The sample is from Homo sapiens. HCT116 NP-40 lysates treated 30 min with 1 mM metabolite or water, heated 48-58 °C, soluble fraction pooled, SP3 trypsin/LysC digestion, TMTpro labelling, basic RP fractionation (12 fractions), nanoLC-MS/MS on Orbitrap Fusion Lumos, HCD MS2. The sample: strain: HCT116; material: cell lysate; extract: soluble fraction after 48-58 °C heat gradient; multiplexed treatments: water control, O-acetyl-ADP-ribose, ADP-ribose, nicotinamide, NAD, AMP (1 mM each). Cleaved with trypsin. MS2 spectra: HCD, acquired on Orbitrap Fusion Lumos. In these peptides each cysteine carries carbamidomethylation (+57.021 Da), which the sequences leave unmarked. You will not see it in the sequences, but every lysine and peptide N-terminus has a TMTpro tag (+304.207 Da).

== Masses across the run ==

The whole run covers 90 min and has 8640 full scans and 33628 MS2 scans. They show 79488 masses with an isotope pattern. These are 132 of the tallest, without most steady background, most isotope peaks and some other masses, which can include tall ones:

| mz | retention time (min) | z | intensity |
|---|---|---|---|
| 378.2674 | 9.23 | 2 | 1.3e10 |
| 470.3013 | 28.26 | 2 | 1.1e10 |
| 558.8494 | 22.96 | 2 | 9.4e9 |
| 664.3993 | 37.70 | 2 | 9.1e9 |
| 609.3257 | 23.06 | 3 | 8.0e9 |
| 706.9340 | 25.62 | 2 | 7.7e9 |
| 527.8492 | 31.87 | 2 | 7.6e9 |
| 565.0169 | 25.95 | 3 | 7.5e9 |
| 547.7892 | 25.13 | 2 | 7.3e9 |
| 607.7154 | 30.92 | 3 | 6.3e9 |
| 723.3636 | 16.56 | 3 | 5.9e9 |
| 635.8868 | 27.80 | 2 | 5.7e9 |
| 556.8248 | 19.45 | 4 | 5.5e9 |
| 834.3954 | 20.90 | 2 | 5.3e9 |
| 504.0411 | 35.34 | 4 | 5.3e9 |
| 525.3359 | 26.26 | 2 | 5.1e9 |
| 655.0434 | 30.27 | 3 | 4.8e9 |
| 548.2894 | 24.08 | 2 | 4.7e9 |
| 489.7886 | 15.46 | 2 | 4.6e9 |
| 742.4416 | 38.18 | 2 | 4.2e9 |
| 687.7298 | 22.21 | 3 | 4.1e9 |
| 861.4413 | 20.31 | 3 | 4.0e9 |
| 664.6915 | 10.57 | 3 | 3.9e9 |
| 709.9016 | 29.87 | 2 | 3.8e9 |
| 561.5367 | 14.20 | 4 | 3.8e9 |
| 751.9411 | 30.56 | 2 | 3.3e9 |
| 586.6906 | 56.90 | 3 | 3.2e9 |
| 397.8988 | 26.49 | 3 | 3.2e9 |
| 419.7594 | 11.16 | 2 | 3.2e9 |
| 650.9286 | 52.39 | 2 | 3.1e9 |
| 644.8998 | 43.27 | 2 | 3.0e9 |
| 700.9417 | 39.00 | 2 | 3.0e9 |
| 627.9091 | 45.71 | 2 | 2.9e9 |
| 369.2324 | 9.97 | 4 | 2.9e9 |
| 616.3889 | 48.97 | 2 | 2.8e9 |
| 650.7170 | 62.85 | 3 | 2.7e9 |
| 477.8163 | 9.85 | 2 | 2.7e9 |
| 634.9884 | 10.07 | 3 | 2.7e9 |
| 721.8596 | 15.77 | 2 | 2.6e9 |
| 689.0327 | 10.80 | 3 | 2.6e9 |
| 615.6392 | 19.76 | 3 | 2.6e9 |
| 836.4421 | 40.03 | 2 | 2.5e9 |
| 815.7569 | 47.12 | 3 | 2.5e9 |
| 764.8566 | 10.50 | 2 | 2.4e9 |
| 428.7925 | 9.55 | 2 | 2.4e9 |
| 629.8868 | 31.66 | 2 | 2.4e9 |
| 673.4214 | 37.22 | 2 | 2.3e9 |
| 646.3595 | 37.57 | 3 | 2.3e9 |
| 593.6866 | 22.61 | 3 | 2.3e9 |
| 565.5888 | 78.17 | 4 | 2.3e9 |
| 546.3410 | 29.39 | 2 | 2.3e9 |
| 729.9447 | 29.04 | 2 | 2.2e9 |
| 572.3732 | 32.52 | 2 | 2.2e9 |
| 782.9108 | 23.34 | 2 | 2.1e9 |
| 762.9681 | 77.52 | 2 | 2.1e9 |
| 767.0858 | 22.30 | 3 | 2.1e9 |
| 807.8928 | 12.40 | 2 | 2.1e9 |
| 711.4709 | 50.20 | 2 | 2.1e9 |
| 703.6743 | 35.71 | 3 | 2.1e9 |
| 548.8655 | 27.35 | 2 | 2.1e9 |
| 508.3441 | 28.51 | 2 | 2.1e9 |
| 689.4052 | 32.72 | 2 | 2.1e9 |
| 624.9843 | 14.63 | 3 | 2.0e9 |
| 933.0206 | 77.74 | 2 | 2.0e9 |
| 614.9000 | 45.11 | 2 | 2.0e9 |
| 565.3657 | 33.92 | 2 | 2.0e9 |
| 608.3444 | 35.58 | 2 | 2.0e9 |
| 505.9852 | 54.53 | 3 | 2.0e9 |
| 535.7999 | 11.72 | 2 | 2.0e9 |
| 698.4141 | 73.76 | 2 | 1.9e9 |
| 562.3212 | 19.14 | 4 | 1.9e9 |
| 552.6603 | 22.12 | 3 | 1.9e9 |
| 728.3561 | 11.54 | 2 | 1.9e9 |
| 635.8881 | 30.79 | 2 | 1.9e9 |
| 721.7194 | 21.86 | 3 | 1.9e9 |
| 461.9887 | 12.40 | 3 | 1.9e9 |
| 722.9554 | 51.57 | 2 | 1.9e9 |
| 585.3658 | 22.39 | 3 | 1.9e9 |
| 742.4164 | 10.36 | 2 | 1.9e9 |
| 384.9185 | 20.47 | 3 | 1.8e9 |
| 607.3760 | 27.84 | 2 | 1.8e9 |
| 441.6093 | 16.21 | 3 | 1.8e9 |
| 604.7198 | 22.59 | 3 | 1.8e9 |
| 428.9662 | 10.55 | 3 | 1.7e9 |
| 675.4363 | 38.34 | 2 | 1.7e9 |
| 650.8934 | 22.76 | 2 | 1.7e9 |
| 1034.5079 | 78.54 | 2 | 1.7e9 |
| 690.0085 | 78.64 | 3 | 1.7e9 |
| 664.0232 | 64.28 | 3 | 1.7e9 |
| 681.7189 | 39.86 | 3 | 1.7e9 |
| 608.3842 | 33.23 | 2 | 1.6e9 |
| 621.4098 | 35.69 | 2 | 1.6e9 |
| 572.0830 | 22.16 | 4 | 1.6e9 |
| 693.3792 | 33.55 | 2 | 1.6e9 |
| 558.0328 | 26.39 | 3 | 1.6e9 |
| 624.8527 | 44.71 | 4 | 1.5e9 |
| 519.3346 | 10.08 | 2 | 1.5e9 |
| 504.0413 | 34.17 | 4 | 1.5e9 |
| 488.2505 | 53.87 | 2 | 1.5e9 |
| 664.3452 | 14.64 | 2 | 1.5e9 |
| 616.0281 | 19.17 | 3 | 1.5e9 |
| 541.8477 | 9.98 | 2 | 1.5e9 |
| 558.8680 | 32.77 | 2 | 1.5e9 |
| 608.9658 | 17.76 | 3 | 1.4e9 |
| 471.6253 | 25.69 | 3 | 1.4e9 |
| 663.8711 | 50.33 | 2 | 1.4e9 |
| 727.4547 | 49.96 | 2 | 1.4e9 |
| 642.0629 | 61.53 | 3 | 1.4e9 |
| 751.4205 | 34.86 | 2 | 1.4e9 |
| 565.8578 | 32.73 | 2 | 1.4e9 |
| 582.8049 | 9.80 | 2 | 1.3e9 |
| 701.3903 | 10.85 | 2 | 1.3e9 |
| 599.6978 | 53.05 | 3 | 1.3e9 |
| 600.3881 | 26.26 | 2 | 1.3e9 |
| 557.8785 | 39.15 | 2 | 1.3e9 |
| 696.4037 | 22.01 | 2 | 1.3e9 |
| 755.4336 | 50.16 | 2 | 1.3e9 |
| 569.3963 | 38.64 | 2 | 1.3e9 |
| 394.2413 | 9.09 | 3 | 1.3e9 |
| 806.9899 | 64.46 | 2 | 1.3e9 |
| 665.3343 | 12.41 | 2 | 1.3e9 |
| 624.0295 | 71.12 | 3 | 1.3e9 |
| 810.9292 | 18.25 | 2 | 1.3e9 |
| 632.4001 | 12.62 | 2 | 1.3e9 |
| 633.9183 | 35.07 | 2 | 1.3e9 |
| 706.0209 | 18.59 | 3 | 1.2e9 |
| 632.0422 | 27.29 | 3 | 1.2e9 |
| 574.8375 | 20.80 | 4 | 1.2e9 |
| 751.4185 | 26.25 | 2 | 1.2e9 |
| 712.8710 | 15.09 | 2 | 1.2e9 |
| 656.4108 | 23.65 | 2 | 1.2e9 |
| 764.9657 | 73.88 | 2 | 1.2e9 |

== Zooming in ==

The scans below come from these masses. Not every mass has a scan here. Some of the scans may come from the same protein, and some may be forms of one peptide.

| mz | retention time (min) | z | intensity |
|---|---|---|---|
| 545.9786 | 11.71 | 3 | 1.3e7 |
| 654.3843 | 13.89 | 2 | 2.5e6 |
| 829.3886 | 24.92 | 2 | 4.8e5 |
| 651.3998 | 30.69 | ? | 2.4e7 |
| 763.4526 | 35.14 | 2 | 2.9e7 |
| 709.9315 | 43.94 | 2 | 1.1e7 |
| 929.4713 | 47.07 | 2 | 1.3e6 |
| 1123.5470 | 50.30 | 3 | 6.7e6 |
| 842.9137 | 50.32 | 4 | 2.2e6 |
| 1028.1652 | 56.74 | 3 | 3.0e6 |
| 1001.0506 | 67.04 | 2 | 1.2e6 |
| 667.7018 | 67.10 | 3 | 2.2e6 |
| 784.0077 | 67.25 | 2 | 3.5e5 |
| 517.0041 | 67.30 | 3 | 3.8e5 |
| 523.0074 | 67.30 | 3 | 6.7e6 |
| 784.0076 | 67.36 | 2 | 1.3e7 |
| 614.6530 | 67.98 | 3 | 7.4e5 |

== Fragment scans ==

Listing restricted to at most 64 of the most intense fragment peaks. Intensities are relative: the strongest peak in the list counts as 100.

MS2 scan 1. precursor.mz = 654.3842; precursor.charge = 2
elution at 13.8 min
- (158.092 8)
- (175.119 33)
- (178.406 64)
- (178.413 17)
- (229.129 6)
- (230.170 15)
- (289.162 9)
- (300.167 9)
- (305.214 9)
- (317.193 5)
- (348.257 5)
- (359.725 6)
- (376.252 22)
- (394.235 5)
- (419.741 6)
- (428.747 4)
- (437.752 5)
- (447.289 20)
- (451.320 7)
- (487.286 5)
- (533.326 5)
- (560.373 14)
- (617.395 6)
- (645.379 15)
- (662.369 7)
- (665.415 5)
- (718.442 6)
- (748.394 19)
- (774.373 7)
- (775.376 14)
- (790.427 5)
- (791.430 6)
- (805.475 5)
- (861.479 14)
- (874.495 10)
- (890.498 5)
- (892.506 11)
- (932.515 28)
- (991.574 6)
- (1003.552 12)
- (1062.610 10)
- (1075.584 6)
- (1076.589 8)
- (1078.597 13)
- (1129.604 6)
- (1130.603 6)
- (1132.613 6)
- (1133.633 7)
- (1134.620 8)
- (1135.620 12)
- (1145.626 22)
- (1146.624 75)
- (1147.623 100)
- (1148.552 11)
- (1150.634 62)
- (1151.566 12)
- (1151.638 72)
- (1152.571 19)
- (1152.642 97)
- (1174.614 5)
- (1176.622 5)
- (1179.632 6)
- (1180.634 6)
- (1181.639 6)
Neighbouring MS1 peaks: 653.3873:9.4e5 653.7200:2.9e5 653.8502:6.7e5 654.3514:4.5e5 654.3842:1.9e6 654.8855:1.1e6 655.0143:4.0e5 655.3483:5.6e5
Best match: AAIGTSSVAAR [confident, 99%]
Protein: Proteasome adapter and scaffold protein ECM29 (ECPAS, Q5VYK3)
Interpreted peaks:
175.12 y1
932.52 y10
376.25 b1
447.29 b2
748.39 y8
645.38 p-H2O++
560.37 b3
861.48 y9
892.51 b7
874.50 b7-H2O
1062.61 b9
300.17 y3-NH3
305.21 cleaved tag
158.09 y1-NH3
229.13 y2-NH3
617.40 b4
718.44 b5
991.57 b8
348.26 a1
317.19 y3
805.48 b6

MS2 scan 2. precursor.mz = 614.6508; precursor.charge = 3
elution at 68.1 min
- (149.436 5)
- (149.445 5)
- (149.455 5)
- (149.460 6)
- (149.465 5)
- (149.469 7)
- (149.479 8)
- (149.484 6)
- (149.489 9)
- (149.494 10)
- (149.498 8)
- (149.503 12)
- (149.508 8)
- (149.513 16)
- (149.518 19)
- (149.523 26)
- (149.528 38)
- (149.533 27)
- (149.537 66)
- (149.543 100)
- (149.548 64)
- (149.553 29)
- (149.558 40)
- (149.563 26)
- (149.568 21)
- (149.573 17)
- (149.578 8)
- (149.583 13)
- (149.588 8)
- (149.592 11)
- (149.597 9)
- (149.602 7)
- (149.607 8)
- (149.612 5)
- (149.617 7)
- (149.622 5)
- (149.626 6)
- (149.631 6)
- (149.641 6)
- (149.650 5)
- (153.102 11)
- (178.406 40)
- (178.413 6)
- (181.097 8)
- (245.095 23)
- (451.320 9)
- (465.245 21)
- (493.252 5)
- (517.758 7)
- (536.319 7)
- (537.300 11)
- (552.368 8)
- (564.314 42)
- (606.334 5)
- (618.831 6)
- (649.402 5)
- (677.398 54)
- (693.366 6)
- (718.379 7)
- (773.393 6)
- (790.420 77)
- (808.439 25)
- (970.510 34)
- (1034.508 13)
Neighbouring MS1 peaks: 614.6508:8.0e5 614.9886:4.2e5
Best match: CVLMPM(ox)PSLGFNR [confident, 99%]
Protein: Protein YIPF4 (YIPF4, Q9BSR8)
Interpreted peaks:
790.42 y7
677.40 b3
564.31 b2
970.51 y9-CH4SO
808.44 b4
465.25 b1
1034.51 y9
536.32 a2
517.76 y9++
693.37 y6
773.39 y7-NH3
649.40 a3
493.25 y4
606.33 y5

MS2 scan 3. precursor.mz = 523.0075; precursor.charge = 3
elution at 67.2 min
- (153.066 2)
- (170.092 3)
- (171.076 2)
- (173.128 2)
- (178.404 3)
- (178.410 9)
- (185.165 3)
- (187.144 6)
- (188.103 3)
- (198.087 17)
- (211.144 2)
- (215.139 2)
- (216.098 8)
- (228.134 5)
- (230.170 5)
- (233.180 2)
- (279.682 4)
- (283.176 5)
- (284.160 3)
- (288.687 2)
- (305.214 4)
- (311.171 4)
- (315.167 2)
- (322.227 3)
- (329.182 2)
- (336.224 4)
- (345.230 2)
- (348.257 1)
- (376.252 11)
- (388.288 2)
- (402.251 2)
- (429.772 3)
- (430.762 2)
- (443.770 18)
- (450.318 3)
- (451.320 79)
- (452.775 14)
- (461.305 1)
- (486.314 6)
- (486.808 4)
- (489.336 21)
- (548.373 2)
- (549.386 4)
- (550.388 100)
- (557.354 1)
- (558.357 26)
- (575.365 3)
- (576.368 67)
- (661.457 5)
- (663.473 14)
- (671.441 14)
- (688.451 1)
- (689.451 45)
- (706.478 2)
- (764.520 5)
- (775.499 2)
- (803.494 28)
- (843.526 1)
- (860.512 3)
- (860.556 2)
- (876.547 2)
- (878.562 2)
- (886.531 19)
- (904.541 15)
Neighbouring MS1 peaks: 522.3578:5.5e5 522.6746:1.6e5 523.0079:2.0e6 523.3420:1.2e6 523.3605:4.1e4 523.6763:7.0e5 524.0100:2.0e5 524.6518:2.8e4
Best match: ALSINTLVK [confident, 99%]
Protein: Proteasome adapter and scaffold protein ECM29 (ECPAS, Q5VYK3)
Interpreted peaks:
550.39 y2
451.32 y1
576.37 b3
689.45 b4
803.49 b5
558.36 b3-H2O
489.34 b2
886.53 b6-H2O
198.09 int(NT-H2O)
904.54 b6
671.44 b4-H2O
663.47 y3
376.25 b1
216.10 int(NT)
187.14 int(TL-CO)
661.46 a4
764.52 y4
228.13 int(IN)
311.17 int(INT-H2O)
305.21 cleaved tag
188.10 int(NT-CO)
860.56 y5-H2O
878.56 y5
876.55 a6
548.37 a3
775.50 a5
329.18 int(INT)
215.14 int(TL)
315.17 int(SIN)
348.26 a1

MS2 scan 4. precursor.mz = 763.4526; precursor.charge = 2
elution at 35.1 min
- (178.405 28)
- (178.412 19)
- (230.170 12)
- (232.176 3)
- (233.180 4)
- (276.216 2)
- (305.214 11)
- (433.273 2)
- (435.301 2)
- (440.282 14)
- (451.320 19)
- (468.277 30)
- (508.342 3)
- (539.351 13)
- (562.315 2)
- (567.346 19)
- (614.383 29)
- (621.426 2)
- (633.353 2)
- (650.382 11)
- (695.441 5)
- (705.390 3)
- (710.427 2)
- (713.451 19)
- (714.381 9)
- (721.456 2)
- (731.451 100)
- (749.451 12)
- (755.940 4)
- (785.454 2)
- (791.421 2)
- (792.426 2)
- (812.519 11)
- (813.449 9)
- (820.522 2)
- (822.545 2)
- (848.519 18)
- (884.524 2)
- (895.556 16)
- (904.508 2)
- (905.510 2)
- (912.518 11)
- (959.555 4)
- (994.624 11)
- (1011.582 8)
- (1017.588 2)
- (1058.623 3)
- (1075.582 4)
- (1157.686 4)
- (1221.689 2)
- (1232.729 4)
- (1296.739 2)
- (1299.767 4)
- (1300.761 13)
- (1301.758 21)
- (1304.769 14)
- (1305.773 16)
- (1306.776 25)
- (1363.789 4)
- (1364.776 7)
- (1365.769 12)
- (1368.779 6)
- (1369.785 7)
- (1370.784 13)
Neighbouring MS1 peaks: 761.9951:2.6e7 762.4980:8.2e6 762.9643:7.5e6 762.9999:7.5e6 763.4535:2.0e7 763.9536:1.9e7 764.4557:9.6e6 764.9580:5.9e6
Best match: YVM(ox)VVYK [confident, 99%]
Protein: Condensin complex subunit 3 (NCAPG, Q9BPX3)
Interpreted peaks:
731.45 p-CH4SO++
468.28 b1
614.38 y2
451.32 y1
567.35 b2
713.45 y3
848.52 b5-CH4SO
895.56 y5-CH4SO
440.28 a1
539.35 a2
749.45 b4-CH4SO
305.21 cleaved tag
994.62 y6-CH4SO
912.52 b5
812.52 y4
650.38 b3-CH4SO
714.38 b3
813.45 b4
1011.58 b6-CH4SO
695.44 y3-H2O
1075.58 b6
959.56 y5
1058.62 y6
785.45 a4
884.52 a5

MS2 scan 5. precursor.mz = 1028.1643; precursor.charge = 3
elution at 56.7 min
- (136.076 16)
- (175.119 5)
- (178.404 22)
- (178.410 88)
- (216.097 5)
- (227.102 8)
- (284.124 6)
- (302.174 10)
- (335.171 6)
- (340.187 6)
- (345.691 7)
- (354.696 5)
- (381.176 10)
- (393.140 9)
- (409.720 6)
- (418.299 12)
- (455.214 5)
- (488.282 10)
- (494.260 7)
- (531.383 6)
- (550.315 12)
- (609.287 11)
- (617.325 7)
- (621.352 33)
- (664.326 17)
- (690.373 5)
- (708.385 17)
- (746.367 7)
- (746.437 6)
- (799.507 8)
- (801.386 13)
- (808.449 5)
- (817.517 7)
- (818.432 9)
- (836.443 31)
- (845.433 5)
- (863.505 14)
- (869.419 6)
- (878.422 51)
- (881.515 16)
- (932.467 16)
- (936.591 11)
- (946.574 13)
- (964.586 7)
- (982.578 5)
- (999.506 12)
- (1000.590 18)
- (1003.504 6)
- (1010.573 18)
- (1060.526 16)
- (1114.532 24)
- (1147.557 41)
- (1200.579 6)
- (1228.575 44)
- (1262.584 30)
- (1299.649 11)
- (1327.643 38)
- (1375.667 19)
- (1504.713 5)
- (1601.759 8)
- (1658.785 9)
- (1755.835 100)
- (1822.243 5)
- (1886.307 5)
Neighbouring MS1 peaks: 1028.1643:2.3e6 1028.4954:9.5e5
Best match: GSTASQYDNVPGPELDSGASVEEALER [confident, 99%]
Protein: USP6 N-terminal-like protein (USP6NL, Q92738)
Interpreted peaks:
1755.84 y17
878.42 y17++
1228.58 b9
1147.56 y11
1327.64 b10
621.35 b4
836.44 b6
1262.58 y12
1114.53 b8
1375.67 y13
708.39 b5
932.47 y8
1060.53 y10
136.08 Imm-Y
801.39 y15++
550.32 b3
999.51 b7
1299.65 a10
609.29 int(PGPELD)
381.18 int(PGPE)
488.28 y4
818.43 b6-H2O
393.14 int(YDN)
1658.79 y16
227.10 int(PE)
1601.76 y15
746.37 y6
617.33 y5
494.26 int(PGPEL)
1200.58 a9
284.12 int(GPE)
340.19 int(PEL)
1003.50 y9
869.42 y17-H2O++
175.12 y1
455.21 int(PELD)
1504.71 y14
690.37 b5-H2O
808.45 a6
216.10 int(SQ)
845.43 y7

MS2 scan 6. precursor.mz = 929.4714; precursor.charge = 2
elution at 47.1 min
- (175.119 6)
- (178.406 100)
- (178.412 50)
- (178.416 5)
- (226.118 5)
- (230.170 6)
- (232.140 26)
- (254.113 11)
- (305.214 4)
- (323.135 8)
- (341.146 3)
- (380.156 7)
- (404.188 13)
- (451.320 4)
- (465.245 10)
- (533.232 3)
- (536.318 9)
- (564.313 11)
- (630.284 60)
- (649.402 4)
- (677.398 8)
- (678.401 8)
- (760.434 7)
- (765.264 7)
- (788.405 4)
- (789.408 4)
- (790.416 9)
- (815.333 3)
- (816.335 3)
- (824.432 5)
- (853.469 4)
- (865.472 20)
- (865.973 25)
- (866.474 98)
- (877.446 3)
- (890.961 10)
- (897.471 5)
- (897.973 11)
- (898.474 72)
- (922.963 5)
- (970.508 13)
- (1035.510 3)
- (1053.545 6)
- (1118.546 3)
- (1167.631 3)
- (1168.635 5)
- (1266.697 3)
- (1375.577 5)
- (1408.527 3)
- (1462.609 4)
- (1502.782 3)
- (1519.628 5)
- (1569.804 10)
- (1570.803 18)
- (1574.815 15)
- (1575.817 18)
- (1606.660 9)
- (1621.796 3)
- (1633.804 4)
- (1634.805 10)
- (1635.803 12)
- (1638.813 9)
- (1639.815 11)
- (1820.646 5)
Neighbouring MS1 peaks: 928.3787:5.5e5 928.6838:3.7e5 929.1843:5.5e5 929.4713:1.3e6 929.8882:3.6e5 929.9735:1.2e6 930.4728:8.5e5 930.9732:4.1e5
Relative to scan 2, the neutral mass is about 16.00 Da heavier. Recurring here: scan 2's b1, b2, b3 and y7. Shifted by that mass: scan 2's b4 to 824.43.
Best match: CVLM(ox)PM(ox)PSLGFNR [probable, 90%]
Protein: Protein YIPF4 (YIPF4, Q9BSR8)
Interpreted peaks:
970.51 y9-CH4SO
564.31 b2
465.25 b1
536.32 a2
790.42 y7
677.40 b3
760.43 b4-CH4SO
175.12 y1
824.43 b4
897.47 p-CH4SO++
305.21 cleaved tag
649.40 a3

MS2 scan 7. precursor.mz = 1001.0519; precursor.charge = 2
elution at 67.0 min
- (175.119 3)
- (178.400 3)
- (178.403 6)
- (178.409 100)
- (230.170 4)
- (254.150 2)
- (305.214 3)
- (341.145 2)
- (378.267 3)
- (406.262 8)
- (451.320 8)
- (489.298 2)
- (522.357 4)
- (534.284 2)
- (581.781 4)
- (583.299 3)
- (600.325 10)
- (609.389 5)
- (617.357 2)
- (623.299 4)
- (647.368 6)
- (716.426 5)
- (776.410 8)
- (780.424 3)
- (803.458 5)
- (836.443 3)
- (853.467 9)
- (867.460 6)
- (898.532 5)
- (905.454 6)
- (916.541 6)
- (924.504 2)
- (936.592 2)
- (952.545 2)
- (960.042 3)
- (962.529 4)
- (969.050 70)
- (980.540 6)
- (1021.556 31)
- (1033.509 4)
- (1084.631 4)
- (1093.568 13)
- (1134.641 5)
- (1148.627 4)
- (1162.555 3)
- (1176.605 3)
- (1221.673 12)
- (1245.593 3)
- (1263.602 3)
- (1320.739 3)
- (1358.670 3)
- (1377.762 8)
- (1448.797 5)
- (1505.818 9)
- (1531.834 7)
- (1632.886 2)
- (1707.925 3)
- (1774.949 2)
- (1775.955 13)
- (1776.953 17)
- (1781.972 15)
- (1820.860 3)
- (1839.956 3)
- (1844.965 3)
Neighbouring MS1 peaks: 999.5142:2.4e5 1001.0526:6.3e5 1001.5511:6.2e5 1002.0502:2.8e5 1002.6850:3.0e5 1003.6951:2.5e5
Best match: TM(ox)AGVSLPAPGVPAWAR [confident, 99%]
Protein: Male-enhanced antigen 1 (MEA1, Q16626)
Interpreted peaks:
969.05 p-CH4SO++
1021.56 y10
1221.67 y12
600.33 y5
853.47 y8
406.26 b1
1377.76 y14
1531.83 y16-CH4SO
867.46 b6
980.54 b7
916.54 b7-CH4SO
1134.64 y11
803.46 b6-CH4SO
716.43 b5-CH4SO
1448.80 y15
1084.63 b9-CH4SO
962.53 b7-H2O
1148.63 b9
175.12 y1
1320.74 y13
583.30 y5-NH3
780.42 b5
305.21 cleaved tag
836.44 y8-NH3
378.27 a1
952.55 a7
617.36 b4-CH4SO
924.50 y9
489.30 b2-CH4SO
254.15 int(PGV)
Probable co-eluting peptide: NDIEEQETLLGTIM(ox)PEEESAK, 3+, precursor 1000.85. Ions: y1 451.32, y2 522.36, b2 534.28, y3 609.39, b3 647.37, b4 776.41, b5 905.45, b6 1033.51, y7 1093.57, b7 1162.56, b8 1263.60

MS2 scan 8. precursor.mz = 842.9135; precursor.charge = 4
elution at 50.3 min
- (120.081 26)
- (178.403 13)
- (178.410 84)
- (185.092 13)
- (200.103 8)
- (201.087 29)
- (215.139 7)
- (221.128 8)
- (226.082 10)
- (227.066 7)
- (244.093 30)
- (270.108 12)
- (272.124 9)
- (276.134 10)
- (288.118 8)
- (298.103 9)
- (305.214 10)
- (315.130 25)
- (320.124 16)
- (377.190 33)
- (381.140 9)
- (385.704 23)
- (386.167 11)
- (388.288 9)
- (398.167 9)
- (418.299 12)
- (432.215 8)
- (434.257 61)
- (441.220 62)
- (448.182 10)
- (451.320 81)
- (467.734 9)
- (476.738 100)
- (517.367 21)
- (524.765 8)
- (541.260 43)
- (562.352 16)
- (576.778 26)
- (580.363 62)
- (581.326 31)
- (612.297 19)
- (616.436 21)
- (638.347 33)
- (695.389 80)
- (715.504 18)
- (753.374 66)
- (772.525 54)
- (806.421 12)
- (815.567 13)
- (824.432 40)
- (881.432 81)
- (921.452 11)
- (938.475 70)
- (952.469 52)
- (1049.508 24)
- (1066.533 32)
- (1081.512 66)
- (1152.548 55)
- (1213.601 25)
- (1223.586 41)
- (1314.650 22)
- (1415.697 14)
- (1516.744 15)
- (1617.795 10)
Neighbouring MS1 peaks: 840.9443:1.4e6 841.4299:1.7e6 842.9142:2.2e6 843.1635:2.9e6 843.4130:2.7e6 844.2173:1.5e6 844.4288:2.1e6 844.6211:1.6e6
Best match: EFGDQAEAAQDATLTTTTFQNEDEK [confident, 99%]
Protein: Condensin complex subunit 3 (NCAPG, Q9BPX3)
Interpreted peaks:
451.32 y1
881.43 b5
695.39 y3
938.48 y5
753.37 b4
1081.51 b7
580.36 y2
434.26 b1
1152.55 b8
952.47 b6
1223.59 b9
824.43 y4
638.35 b3
1066.53 y6
581.33 b2
244.09 int(DQ)
201.09 int(AE)
120.08 Imm-F
1213.60 y7
315.13 int(DQA)
1049.51 y6-NH3
1314.65 y8
320.12 int(FGD)
562.35 y2-H2O
1516.74 y10
1415.70 y9
270.11 int(DAT-H2O)
806.42 y4-H2O
386.17 int(AAQD)
921.45 y5-NH3
276.13 int(FQ)
305.21 cleaved tag
448.18 int(FGDQ)
1617.80 y11
272.12 int(AEA)
200.10 int(QA)
288.12 int(DAT)
524.77 y6-H2O++
215.14 int(TL)

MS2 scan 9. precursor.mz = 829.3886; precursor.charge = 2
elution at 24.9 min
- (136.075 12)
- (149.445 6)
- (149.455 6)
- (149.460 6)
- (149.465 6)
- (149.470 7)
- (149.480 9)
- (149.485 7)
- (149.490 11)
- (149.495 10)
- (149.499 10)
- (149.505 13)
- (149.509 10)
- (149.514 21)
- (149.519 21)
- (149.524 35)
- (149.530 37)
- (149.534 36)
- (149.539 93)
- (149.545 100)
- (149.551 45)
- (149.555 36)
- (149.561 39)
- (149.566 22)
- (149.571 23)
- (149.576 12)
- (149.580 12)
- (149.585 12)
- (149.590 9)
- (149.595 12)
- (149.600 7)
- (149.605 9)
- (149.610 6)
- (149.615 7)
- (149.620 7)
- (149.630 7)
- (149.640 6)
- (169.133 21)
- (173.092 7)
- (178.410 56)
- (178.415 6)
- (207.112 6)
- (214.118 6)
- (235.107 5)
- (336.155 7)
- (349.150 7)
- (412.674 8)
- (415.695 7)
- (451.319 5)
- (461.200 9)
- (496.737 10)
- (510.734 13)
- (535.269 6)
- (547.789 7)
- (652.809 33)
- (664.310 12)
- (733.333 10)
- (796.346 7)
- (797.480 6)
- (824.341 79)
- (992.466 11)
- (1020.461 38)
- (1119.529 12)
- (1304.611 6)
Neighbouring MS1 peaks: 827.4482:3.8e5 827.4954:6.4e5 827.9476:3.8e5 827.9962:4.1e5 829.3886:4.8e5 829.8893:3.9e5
Best match: DDECPVVNAYAT [confident, 99%]
Protein: Condensin complex subunit 3 (NCAPG, Q9BPX3)
Interpreted peaks:
824.34 b4
1020.46 b6
1119.53 b7
664.31 b3
136.08 Imm-Y
992.47 a6
173.09 y2-H2O
796.35 a4
336.16 y3-H2O
535.27 b2
1304.61 b9

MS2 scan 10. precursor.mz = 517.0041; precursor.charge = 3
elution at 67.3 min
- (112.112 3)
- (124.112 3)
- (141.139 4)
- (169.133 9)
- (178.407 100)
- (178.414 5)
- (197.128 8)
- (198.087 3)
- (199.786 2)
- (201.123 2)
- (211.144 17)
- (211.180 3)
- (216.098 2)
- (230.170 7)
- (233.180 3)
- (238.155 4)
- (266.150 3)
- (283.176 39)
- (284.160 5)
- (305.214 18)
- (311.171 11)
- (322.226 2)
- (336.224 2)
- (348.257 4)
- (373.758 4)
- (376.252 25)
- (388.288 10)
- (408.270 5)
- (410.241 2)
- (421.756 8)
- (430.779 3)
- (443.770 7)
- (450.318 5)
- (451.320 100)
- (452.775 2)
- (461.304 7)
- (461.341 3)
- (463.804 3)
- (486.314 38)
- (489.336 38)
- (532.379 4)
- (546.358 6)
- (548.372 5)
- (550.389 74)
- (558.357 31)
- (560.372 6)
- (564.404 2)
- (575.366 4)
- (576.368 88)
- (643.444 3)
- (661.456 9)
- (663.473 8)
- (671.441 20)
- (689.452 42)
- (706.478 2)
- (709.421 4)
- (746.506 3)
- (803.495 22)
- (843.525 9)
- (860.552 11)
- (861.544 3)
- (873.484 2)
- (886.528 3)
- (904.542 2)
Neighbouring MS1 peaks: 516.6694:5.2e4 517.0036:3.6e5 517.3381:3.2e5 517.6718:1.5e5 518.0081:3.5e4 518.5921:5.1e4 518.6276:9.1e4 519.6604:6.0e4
Compared with scan 3, the neutral mass is about 18.01 Da lighter. Shared peaks include that scan's b1, b2, b3, b4, b5, y1, y2 and y3. Shifted by that mass: that scan's b6 to 886.53, y4 to 746.51, y5 to 860.55.
Best match: ALSINT(-h2o)LVK [probable, 90%]
Protein: Proteasome adapter and scaffold protein ECM29 (ECPAS, Q5VYK3)
Interpreted peaks:
451.32 y1
576.37 b3
550.39 y2
689.45 b4
489.34 b2
558.36 b3-H2O
376.25 b1
803.50 b5
671.44 b4-H2O
305.21 cleaved tag
860.55 y5
311.17 int(INT(-h2o))
843.53 y5-NH3
661.46 a4
169.13 int(T(-h2o)L-CO)
663.47 y3
197.13 int(T(-h2o)L)
548.37 a3
348.26 a1
373.76 y4++
532.38 y2-H2O
461.34 a2
430.78 y5++
198.09 int(NT(-h2o))
746.51 y4
886.53 b6
410.24 int(NT(-h2o)LV)
201.12 int(LS)

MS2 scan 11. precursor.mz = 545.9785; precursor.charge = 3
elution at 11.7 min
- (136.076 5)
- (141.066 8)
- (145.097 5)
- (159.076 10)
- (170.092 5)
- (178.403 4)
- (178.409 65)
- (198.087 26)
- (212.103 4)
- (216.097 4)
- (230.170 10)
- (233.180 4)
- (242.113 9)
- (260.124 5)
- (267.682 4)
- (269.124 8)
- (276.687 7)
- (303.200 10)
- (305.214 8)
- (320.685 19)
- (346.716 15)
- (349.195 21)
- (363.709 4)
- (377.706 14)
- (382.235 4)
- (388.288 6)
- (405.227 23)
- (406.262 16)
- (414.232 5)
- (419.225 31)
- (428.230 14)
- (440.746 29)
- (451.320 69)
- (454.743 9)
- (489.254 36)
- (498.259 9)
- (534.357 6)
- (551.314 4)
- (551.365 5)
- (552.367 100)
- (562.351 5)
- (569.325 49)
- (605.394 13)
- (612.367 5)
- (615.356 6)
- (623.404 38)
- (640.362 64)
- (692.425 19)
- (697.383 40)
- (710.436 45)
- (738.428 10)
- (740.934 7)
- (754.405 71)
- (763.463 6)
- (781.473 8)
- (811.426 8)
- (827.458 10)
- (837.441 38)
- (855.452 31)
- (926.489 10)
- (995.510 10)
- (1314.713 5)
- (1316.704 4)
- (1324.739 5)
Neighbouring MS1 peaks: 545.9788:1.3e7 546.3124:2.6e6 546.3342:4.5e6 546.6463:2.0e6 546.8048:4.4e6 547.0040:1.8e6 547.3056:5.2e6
Best match: TYAGGTASATK [confident, 99%]
Protein: Isoform 5 of Calpastatin (CAST, P20810-5)
Interpreted peaks:
552.37 y2
754.41 b5
451.32 y1
640.36 b3
569.33 b2
710.44 y4
697.38 b4
837.44 b6-H2O
623.40 y3
855.45 b6
198.09 int(GGT-H2O)
692.43 y4-H2O
406.26 b1
346.72 y4-H2O++
605.39 y3-H2O
303.20 y3-H2O++
159.08 int(GT)
995.51 b8-H2O
827.46 a6
926.49 b7
242.11 int(TAS-H2O)
305.21 cleaved tag
141.07 int(GT-H2O)
781.47 y5
276.69 y2++
534.36 y2-H2O
763.46 y5-H2O
136.08 Imm-Y
612.37 a3
260.12 int(TAS)
216.10 int(GGT)
382.24 y5-H2O++
267.68 y2-H2O++
551.31 b2-H2O

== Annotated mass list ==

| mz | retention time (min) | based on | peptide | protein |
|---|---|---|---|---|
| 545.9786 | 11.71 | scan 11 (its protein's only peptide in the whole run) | TYAGGTASATK | CAST (rests on one peptide) |
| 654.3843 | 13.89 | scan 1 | AAIGTSSVAAR | ECPAS |
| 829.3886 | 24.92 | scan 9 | DDECPVVNAYAT | NCAPG |
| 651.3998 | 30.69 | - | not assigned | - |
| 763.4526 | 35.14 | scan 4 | YVM(ox)VVYK | NCAPG |
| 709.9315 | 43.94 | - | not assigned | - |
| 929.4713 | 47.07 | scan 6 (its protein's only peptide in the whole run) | CVLM(ox)PM(ox)PSLGFNR | YIPF4 (rests on one peptide) |
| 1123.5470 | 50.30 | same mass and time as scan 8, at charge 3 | EFGDQAEAAQDATLTTTTFQNEDEK | NCAPG |
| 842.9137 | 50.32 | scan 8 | EFGDQAEAAQDATLTTTTFQNEDEK | NCAPG |
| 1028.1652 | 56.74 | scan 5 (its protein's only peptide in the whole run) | GSTASQYDNVPGPELDSGASVEEALER | USP6NL (rests on one peptide) |
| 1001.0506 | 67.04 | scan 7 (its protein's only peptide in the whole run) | TM(ox)AGVSLPAPGVPAWAR | MEA1 (rests on one peptide) |
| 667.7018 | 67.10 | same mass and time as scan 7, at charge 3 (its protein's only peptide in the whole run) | TM(ox)AGVSLPAPGVPAWAR | MEA1 (rests on one peptide) |
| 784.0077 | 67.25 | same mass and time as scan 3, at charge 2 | ALSINTLVK | ECPAS |
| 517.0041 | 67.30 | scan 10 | ALSINT(-h2o)LVK | ECPAS |
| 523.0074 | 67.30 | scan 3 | ALSINTLVK | ECPAS |
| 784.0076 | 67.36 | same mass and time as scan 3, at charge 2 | ALSINTLVK | ECPAS |
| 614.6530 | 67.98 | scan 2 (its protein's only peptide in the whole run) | CVLMPM(ox)PSLGFNR | YIPF4 (rests on one peptide) |

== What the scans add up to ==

- Scans 1, 3 and 10: 2 peptides of Proteasome adapter and scaffold protein ECM29 (ECPAS, Q5VYK3). These scans cover residues 907-917 and 1272-1280 of its 1845 residues.
- Scans 4, 8 and 9: 3 peptides of Condensin complex subunit 3 (NCAPG, Q9BPX3). These scans cover residues 54-60, 174-185 and 900-924 of its 1015 residues.